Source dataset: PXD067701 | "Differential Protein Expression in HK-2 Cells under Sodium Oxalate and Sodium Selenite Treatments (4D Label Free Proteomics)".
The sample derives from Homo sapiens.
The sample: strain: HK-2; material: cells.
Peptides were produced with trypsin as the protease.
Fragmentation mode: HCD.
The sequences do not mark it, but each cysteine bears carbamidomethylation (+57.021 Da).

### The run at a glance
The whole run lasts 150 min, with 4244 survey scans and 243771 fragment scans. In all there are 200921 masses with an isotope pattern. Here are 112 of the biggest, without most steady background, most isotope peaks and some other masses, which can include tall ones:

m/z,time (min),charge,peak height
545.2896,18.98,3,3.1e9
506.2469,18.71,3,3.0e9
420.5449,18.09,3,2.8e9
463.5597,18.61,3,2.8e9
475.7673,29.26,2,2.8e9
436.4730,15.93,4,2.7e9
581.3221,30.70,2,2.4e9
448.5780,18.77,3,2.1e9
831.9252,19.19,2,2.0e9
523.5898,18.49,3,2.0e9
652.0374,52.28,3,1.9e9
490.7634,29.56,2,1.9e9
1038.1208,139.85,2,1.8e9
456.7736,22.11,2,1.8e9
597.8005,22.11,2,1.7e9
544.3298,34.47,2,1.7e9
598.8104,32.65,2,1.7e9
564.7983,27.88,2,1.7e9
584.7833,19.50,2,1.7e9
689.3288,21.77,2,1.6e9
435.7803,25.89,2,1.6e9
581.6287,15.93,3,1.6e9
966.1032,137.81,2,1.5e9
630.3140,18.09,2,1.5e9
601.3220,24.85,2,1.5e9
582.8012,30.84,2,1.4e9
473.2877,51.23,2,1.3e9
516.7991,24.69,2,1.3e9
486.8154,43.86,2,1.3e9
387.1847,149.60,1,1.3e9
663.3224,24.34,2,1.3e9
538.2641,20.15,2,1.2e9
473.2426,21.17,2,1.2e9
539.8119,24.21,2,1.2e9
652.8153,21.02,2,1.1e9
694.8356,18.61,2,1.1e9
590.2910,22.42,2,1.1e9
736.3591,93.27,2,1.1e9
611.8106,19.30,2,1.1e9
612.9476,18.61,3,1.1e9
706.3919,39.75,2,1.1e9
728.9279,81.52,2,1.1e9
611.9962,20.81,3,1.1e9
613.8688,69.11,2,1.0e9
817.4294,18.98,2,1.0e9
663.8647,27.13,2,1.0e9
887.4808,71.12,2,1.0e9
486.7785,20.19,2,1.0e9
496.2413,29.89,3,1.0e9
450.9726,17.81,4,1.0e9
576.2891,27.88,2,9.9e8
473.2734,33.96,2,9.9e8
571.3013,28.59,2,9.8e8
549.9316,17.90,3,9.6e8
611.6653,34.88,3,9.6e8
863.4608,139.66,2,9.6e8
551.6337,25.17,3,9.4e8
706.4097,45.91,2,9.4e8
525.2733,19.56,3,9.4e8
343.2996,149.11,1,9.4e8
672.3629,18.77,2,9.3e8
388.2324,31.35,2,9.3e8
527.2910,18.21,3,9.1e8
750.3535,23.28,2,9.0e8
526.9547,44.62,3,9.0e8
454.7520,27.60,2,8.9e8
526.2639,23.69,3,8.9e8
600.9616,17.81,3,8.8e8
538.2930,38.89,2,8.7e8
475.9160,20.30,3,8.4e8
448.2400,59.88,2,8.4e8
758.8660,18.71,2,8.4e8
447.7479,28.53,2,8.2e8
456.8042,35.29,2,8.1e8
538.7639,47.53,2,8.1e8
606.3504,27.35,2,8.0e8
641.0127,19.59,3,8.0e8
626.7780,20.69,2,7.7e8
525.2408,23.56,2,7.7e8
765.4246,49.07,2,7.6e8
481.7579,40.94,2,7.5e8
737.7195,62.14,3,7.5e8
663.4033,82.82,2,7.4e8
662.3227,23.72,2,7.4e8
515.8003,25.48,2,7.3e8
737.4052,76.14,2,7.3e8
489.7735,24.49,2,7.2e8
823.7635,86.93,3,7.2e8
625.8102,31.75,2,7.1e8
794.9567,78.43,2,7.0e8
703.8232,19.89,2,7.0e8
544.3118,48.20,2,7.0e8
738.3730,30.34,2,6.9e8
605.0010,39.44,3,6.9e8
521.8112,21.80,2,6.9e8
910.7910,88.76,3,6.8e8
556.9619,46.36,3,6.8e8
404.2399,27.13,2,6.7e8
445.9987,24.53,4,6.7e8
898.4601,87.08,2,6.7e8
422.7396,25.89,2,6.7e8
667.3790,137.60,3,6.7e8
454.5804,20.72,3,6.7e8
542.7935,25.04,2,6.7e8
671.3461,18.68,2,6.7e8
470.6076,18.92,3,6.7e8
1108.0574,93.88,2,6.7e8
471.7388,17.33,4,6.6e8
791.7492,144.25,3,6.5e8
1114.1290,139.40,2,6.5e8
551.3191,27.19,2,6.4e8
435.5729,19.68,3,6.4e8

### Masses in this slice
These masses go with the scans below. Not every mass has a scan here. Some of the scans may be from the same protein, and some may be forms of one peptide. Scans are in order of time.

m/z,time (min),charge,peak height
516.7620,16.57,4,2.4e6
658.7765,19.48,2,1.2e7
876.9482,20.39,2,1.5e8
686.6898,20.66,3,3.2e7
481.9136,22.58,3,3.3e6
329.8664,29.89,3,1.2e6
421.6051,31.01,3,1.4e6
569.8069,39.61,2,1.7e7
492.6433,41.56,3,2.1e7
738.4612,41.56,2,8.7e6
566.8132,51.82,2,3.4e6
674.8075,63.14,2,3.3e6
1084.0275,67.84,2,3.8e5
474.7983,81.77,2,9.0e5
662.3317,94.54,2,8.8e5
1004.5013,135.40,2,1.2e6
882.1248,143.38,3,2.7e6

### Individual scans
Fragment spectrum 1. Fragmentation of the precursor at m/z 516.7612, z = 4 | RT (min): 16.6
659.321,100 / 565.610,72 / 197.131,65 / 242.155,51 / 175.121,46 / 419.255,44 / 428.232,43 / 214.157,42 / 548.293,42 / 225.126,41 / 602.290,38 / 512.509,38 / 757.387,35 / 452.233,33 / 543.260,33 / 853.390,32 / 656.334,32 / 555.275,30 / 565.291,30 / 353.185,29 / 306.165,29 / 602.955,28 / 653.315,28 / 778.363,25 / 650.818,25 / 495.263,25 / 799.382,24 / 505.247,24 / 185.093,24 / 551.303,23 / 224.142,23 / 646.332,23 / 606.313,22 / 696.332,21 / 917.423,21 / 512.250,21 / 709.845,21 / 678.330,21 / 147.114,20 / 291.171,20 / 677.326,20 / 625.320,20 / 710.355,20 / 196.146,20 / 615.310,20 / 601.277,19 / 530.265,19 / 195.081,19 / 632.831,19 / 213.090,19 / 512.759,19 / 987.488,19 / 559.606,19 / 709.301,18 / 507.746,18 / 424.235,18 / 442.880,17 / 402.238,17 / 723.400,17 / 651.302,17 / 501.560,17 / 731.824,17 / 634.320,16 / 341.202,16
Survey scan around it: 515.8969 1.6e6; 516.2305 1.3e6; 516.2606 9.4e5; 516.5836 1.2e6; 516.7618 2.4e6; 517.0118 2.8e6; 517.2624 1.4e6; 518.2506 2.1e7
Likeliest peptide: QLQPSRPGPGECTLDHGSK
Chance of being right: 99%
Next best: none in contention
Matched peaks:
  565.610 y16^3+
  242.155 b2
  428.232 y4
  214.157 a2
  225.126 b2-NH3
  512.509 prec-NH3^4+
  757.387 y7
  543.260 y5
  656.334 y6
  565.291 b11-H2O^2+
  353.185 b3-NH3
  799.382 y15^2+
  224.142 b2-H2O
  696.332 b13-NH3^2+
  917.423 y8
  512.250 prec-H2O^4+
  147.114 y1
  291.171 y3
  512.759 prec-NH3^4+ isotope
  424.235 b8-NH3^2+

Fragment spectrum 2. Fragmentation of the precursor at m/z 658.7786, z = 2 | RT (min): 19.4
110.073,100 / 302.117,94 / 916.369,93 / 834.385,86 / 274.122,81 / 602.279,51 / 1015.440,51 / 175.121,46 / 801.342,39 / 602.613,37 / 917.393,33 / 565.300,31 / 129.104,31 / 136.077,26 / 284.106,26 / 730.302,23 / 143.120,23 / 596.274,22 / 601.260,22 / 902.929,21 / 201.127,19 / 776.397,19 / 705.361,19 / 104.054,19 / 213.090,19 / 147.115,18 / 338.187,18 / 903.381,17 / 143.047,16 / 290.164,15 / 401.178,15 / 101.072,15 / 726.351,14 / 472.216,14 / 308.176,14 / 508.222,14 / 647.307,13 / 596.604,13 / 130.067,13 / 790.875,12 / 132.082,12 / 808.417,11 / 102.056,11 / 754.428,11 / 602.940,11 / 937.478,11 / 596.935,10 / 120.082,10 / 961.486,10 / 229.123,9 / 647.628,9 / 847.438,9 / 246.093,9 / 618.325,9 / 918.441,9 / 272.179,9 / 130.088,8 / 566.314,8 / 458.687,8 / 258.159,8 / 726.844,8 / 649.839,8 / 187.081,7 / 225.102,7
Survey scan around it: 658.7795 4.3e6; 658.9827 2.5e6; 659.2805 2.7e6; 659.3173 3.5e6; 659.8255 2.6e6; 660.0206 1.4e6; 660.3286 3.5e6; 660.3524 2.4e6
Likeliest peptide: DWVDAEECHR
Chance of being right: 99%
Next best: none in contention
Matched peaks:
  110.073 immonium H
  302.117 b2
  916.369 y7
  274.122 a2
  1015.440 y8
  175.121 y1
  801.342 y6
  284.106 b2-H2O
  730.302 y5
  601.260 y4
  401.178 y6^2+
  472.216 y3
  508.222 y8^2+
  102.056 immonium E
  458.687 y7^2+

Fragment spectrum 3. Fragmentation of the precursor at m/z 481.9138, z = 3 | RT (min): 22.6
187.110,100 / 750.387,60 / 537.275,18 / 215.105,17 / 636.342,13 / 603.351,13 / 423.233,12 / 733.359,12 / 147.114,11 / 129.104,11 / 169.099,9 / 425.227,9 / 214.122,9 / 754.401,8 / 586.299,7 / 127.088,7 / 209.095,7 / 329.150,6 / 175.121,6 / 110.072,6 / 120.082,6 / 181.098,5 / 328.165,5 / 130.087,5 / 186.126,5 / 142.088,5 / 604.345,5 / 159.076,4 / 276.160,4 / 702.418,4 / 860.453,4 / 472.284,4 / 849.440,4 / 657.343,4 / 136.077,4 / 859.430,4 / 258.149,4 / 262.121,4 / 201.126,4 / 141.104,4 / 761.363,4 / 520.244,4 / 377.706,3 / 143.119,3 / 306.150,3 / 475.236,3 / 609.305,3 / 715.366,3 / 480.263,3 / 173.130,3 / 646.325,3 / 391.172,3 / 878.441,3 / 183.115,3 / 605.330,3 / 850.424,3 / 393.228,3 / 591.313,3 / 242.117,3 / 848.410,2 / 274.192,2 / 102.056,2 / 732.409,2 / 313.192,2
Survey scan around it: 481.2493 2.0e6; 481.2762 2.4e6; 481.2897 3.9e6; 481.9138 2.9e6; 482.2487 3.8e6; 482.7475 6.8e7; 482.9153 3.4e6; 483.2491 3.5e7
Likeliest peptide: VPTMHYQDSLPR
Chance of being right: 40%
Next best: none in contention
Matched peaks:
  175.121 y1
  110.072 immonium H
  472.284 y4
  136.077 immonium Y
  715.366 y6
  878.441 y7

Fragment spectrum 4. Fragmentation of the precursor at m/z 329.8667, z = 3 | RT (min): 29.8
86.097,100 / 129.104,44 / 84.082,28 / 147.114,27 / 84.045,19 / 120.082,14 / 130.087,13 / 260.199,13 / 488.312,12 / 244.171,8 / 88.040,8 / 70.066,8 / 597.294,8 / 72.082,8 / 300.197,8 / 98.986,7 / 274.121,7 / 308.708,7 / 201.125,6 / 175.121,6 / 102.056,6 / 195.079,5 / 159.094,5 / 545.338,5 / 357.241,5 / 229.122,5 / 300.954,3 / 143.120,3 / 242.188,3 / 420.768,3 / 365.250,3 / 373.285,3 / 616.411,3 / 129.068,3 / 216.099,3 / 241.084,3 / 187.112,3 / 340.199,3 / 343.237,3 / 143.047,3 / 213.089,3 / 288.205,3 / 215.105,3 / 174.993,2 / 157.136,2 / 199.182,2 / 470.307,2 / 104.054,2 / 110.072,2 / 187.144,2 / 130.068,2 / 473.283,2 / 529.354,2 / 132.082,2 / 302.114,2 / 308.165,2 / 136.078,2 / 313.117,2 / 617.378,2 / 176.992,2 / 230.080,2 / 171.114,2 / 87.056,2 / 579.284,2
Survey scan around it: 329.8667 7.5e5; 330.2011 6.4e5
Likeliest peptide: EELKDLLK
Chance of being right: 99%
Next best: none in contention
Matched peaks:
  86.097 immonium L/I
  129.104 y1-H2O
  84.082 immonium K-NH3
  147.114 y1
  84.045 immonium E-H2O
  130.087 y1-NH3
  260.199 y2
  488.312 y4
  88.040 immonium D
  597.294 b5-H2O
  300.197 y5-NH3^2+
  308.708 y5^2+
  201.125 DL-CO internal
  102.056 a1
  229.122 DL internal
  242.188 y2-H2O
  420.768 y7-H2O^2+
  365.250 y6^2+
  373.285 y3
  616.411 y5
  241.084 b2-H2O
  470.307 y4-H2O
  187.144 y3^2+

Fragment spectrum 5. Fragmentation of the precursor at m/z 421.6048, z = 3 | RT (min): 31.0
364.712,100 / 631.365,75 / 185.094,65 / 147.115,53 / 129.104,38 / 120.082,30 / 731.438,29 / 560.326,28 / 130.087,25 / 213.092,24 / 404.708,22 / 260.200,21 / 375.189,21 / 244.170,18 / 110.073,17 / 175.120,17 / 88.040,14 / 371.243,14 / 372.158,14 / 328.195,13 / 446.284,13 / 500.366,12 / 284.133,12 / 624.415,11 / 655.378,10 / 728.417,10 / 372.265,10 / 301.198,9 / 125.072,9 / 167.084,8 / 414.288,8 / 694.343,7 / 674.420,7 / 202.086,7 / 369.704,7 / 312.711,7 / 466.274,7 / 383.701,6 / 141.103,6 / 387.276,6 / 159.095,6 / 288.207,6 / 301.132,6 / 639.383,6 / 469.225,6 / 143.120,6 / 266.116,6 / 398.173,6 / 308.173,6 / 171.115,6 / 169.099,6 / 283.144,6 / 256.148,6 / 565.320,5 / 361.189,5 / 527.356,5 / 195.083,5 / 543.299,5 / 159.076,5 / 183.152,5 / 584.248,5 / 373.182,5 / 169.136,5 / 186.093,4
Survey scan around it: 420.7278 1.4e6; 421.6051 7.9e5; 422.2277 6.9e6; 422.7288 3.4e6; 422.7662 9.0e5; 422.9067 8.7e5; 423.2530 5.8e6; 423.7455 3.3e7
Likeliest peptide: SNLKPVPLIGPK
Chance of being right: 65%
Next best: none in contention
Matched peaks:
  147.115 y1
  129.104 y1-H2O
  130.087 y1-NH3
  244.170 y2
  624.415 y6
  202.086 b2
  312.711 y6^2+
  639.383 b6
  527.356 y5

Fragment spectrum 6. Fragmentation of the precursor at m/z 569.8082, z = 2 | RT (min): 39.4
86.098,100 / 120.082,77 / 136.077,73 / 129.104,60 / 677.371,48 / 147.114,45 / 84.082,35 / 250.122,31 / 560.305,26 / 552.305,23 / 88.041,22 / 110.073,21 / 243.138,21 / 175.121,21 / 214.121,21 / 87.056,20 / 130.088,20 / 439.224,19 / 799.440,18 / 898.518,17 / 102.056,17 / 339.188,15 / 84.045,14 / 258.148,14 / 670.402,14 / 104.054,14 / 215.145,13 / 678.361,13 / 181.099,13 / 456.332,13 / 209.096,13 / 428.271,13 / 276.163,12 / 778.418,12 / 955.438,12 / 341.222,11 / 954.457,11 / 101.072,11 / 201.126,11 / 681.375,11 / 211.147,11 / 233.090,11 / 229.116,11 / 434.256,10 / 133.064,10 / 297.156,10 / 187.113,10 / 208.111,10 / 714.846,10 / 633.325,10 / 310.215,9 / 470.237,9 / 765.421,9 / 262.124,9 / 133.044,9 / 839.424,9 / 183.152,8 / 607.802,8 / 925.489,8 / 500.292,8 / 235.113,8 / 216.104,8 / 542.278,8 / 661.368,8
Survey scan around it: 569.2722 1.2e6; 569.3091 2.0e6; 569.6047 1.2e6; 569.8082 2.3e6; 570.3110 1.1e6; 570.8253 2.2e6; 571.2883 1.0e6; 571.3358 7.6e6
Likeliest peptide: GGVFTPGAAFSK
Chance of being right: 70%
Next best: none in contention
Matched peaks:
  120.082 immonium F
  129.104 y1-H2O
  677.371 y7
  147.114 y1
  84.082 immonium K-NH3
  214.121 b3
  87.056 a2
  130.088 y1-NH3
  339.188 y7^2+
  778.418 y8
  925.489 y9

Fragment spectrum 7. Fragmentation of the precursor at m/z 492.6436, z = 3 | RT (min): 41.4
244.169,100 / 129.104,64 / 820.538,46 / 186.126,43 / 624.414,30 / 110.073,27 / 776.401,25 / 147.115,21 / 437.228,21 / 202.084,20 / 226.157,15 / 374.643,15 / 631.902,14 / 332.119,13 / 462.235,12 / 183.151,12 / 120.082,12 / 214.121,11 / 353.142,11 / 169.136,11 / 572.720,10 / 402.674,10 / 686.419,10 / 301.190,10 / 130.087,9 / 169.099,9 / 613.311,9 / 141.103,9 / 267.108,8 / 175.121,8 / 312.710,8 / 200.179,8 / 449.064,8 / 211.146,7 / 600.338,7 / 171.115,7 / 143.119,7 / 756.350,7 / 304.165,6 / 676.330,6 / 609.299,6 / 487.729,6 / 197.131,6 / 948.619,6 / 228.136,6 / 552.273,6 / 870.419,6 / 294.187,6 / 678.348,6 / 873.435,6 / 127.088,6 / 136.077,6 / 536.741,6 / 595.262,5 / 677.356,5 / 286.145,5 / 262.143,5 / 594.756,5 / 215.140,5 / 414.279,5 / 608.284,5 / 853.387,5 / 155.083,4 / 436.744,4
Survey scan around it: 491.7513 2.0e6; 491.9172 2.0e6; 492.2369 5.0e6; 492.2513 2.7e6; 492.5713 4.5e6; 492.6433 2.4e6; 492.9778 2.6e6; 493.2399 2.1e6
Likeliest peptide: NVSNLKPVPLIGPK
Chance of being right: 99%
Next best: none in contention
Matched peaks:
  244.169 y2
  129.104 y1-H2O
  820.538 y8
  186.126 a2
  624.414 y6
  147.115 y1
  226.157 y2-H2O
  631.902 y12^2+
  214.121 b2
  301.190 y3
  130.087 y1-NH3
  312.710 y6^2+
  294.187 PVP internal
  414.279 y4

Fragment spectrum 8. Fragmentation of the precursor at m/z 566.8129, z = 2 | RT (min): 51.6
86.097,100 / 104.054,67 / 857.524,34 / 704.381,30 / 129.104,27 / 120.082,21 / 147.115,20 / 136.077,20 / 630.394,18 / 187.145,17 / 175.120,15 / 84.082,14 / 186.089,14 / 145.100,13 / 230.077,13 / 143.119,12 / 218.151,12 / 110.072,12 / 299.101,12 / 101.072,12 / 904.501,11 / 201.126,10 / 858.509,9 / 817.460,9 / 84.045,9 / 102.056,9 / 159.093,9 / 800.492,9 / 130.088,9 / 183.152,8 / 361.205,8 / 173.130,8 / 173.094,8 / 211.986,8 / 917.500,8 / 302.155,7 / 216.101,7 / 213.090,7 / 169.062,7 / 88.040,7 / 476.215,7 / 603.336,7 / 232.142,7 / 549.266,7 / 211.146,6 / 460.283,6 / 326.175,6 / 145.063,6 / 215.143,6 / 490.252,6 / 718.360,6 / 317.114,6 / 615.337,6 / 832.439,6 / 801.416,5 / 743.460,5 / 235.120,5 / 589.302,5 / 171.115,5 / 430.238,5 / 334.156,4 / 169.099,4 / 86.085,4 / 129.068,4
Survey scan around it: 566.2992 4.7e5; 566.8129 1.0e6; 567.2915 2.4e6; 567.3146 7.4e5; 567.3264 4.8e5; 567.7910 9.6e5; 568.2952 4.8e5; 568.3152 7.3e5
Likeliest peptide: SGMGGLGLEIAK
Chance of being right: 99%
Next best: none in contention
Matched peaks:
  86.097 immonium L/I
  104.054 immonium M
  857.524 y9
  129.104 y1-H2O
  147.115 y1
  630.394 y6
  84.082 immonium K-NH3
  218.151 y2
  201.126 y2-NH3
  84.045 immonium E-H2O
  102.056 immonium E
  800.492 y8
  130.088 y1-NH3
  460.283 y4
  145.063 b2
  743.460 y7

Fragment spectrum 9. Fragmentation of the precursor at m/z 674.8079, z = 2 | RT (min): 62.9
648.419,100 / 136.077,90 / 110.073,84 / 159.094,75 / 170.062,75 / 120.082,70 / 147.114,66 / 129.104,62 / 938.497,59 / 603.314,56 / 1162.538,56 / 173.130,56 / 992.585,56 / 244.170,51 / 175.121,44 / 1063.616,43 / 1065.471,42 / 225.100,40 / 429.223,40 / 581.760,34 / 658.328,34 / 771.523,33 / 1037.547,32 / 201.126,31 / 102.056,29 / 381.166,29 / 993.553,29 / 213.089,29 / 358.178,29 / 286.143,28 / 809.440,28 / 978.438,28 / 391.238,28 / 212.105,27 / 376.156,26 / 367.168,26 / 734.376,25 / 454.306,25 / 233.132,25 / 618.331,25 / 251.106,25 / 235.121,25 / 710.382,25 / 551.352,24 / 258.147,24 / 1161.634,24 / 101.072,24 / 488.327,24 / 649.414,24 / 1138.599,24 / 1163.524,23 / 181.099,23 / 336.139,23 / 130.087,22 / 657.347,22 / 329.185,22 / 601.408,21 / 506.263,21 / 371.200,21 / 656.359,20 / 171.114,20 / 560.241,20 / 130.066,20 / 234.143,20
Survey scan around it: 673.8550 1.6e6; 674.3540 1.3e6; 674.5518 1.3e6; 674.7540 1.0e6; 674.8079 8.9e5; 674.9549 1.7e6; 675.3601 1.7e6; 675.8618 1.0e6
Likeliest peptide: WPSDEMPDFPK
Chance of being right: 99%
Next best: none in contention
Matched peaks:
  159.094 immonium W
  120.082 immonium F
  147.114 y1
  129.104 y1-H2O
  603.314 y5
  1162.538 y10
  244.170 y2
  1065.471 y9
  581.760 y10^2+
  102.056 immonium E
  978.438 y8
  391.238 y3
  130.087 y1-NH3
  506.263 y4

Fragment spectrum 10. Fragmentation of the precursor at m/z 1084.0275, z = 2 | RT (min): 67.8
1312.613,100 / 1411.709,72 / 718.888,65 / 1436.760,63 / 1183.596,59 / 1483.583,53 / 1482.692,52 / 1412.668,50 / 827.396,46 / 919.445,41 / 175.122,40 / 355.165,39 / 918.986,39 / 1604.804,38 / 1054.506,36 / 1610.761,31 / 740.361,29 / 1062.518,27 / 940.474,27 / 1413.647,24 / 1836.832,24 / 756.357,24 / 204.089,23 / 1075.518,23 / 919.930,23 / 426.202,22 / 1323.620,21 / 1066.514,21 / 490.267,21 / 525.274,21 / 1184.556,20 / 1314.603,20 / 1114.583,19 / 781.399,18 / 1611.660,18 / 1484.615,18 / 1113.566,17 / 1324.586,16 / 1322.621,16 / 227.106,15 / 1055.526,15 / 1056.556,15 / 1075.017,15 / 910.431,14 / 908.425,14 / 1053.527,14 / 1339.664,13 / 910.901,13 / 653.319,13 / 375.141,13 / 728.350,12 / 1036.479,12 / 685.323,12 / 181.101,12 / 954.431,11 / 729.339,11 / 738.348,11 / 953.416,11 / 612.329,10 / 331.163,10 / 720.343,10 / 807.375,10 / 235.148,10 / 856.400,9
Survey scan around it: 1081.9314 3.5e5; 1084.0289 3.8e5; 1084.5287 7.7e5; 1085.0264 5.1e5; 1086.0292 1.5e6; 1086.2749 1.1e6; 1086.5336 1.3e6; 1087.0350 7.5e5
Likeliest peptide: VSGSPEQAVEENLSSYSLDR
Chance of being right: 99%
Next best: none in contention
Matched peaks:
  1312.613 y11
  1482.692 y13
  827.396 y7
  175.122 y1
  355.165 PEQ internal
  1054.506 y9
  1610.761 y14
  740.361 y6
  940.474 y8
  1836.832 y16
  756.357 b8
  1075.518 prec-NH3^2+
  426.202 PEQA internal
  1323.620 b13-NH3
  490.267 y4
  525.274 PEQAV internal
  1322.621 b13-H2O
  1075.017 prec-H2O^2+
  910.431 y16-NH3^2+
  653.319 y5
  685.323 b7
  738.348 b8-H2O
  331.163 b4

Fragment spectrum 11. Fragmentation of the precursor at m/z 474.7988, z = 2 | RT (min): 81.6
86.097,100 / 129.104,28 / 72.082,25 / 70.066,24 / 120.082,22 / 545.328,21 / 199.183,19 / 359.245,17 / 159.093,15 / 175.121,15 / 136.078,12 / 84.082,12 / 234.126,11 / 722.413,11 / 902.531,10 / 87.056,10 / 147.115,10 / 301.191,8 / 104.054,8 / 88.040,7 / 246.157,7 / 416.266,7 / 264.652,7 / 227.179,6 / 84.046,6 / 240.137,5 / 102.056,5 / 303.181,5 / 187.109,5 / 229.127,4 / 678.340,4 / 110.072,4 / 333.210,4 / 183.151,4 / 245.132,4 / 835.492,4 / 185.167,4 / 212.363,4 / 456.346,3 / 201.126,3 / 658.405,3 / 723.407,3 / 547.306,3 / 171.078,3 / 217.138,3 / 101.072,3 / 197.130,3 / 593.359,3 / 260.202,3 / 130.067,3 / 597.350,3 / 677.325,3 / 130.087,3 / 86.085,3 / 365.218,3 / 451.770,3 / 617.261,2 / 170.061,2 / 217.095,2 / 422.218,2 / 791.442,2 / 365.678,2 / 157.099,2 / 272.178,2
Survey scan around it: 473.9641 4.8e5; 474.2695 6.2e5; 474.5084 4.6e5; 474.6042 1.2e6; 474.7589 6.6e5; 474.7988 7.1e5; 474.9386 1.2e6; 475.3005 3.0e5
Likeliest peptide: LLEFLSVK
Chance of being right: 65%
Next best: none in contention
Matched peaks:
  86.097 immonium L/I
  129.104 y1-H2O
  72.082 immonium V
  120.082 immonium F
  199.183 a2
  84.082 immonium K-NH3
  722.413 y6
  147.115 y1
  227.179 b2
  84.046 immonium E-H2O
  102.056 immonium E
  333.210 y3
  835.492 y7
  593.359 y5
  130.087 y1-NH3

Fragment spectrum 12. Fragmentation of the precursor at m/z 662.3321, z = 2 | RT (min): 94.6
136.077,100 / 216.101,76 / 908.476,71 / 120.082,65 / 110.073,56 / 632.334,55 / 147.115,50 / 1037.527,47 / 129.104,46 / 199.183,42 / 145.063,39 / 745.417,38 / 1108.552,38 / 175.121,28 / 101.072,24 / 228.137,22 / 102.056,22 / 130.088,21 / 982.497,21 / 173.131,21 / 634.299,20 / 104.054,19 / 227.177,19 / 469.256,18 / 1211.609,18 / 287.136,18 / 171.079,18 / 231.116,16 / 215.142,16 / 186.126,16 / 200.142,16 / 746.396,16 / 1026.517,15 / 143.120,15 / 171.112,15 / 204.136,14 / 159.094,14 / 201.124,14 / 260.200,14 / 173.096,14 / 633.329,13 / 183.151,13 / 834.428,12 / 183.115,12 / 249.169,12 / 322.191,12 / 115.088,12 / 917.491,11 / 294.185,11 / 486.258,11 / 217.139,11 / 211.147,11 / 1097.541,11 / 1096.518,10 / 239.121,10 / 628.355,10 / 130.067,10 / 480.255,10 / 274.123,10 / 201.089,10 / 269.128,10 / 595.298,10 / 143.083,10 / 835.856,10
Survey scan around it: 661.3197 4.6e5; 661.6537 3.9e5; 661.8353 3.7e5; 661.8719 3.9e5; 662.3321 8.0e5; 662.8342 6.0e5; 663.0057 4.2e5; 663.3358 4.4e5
Likeliest peptide: SGAAEYLYFFR
Chance of being right: 99%
Next best: none in contention
Matched peaks:
  136.077 immonium Y
  216.101 b3
  908.476 y6
  120.082 immonium F
  632.334 y4
  1037.527 y7
  145.063 b2
  745.417 y5
  1108.552 y8
  175.121 y1
  102.056 immonium E
  469.256 y3
  287.136 b4
  322.191 y2
  269.128 b4-H2O

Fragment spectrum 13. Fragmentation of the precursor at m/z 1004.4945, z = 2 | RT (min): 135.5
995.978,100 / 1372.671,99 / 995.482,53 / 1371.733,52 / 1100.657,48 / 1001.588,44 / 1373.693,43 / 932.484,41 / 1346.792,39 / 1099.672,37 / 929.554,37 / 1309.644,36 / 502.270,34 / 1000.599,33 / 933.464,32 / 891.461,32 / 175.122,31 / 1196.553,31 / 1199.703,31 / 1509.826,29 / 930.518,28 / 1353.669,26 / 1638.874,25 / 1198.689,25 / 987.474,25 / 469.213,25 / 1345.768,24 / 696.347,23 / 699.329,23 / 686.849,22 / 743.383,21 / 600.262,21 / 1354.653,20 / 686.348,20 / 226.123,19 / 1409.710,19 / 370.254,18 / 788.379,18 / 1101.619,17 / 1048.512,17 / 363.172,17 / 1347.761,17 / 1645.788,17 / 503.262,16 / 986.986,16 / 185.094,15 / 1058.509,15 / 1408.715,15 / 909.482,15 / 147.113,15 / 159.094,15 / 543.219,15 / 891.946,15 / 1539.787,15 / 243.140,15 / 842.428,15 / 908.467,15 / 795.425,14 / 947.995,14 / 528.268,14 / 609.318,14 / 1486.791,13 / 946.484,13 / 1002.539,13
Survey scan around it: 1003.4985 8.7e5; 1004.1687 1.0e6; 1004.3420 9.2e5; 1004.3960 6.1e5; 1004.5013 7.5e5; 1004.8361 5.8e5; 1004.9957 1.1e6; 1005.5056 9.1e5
Likeliest peptide: DPQGAMVICEQLGDLFSK
Chance of being right: 90%
Next best: none in contention
Matched peaks:
  995.978 prec-NH3^2+
  995.482 prec-H2O^2+
  1309.644 y11
  1196.553 y10
  469.213 b5
  696.347 y12-NH3^2+
  1409.710 y12 isotope
  185.094 a2
  1408.715 y12
  147.113 y1
  609.318 y5

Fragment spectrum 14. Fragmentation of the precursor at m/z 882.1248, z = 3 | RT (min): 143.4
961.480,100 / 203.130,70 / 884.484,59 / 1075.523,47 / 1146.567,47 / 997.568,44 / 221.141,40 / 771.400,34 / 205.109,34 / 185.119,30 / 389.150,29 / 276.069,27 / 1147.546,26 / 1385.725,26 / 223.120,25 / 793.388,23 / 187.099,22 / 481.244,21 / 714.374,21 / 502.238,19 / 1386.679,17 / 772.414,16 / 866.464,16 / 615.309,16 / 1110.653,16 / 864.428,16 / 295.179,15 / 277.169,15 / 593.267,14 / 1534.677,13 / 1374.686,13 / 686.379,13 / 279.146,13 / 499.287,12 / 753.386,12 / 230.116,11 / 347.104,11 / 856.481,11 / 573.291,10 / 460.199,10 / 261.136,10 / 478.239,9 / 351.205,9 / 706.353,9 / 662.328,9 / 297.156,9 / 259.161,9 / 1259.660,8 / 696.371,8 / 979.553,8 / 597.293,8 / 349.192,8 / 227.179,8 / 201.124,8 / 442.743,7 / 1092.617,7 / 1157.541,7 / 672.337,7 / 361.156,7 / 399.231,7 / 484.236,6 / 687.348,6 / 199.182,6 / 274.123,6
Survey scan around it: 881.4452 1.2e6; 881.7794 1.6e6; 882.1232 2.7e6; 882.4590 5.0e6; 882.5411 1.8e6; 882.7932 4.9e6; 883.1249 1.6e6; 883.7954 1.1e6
Likeliest peptide: PTLSSEVGIIICDIANPASLDEMAK
Chance of being right: 99%
Next best: none in contention
Matched peaks:
  961.480 y9
  884.484 b9
  1075.523 y10
  1146.567 y11
  997.568 b10
  771.400 b8
  276.069 CD internal
  1385.725 b13
  793.388 y7
  481.244 y9^2+
  714.374 b7
  502.238 IICD internal
  866.464 b9-H2O
  615.309 b6
  1110.653 b11
  864.428 y8
  593.267 y5
  1374.686 y13
  686.379 a7
  753.386 b8-H2O
  478.239 y4
  706.353 y6
  1259.660 y12
  696.371 b7-H2O
  979.553 b10-H2O
  597.293 b6-H2O
  349.192 y3
  227.179 II internal
  201.124 y2-NH3
  399.231 b4
  199.182 II-CO internal
  274.123 IC internal

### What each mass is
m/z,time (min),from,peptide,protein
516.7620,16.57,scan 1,QLQPSRPGPGECTLDHGSK,TONSL
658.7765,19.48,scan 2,DWVDAEECHR,HGS
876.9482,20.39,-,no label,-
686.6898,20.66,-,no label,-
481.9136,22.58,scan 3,VPTMHYQDSLPR (only a guess),"CPT2, if the peptide is right"
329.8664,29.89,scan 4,EELKDLLK,HGS
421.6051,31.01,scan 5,SNLKPVPLIGPK (uncertain),"SCCPDH, if the peptide is right"
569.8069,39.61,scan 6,GGVFTPGAAFSK (uncertain),"SCCPDH, if the peptide is right"
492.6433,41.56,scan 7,NVSNLKPVPLIGPK,SCCPDH
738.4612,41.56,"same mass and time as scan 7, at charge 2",NVSNLKPVPLIGPK,SCCPDH
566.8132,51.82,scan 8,SGMGGLGLEIAK,UBA6
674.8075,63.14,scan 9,WPSDEMPDFPK,ARHGAP1
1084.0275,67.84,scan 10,VSGSPEQAVEENLSSYSLDR,TACC3
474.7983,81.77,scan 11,LLEFLSVK (uncertain),"EIF3E, if the peptide is right"
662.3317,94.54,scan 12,SGAAEYLYFFR,EIF3E
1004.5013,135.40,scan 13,DPQGAMVICEQLGDLFSK,TONSL
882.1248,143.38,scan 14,PTLSSEVGIIICDIANPASLDEMAK,SCCPDH

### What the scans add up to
- Scans 1 and 13: 2 peptides of Tonsoku-like protein (TONSL, Q96HA7). These scans cover residues 306-323 and 1354-1372 of its 1378 residues.
- Scans 2 and 4: 2 peptides of Hepatocyte growth factor-regulated tyrosine kinase substrate (HGS, O14964). These scans cover residues 90-97 and 159-168 of its 777 residues.
- Scans 7 and 14: 2 peptides of Saccharopine dehydrogenase-like oxidoreductase (SCCPDH, Q8NBX0). These scans cover residues 66-90 and 215-228 of its 429 residues. Scans 5 and 6 may belong here too.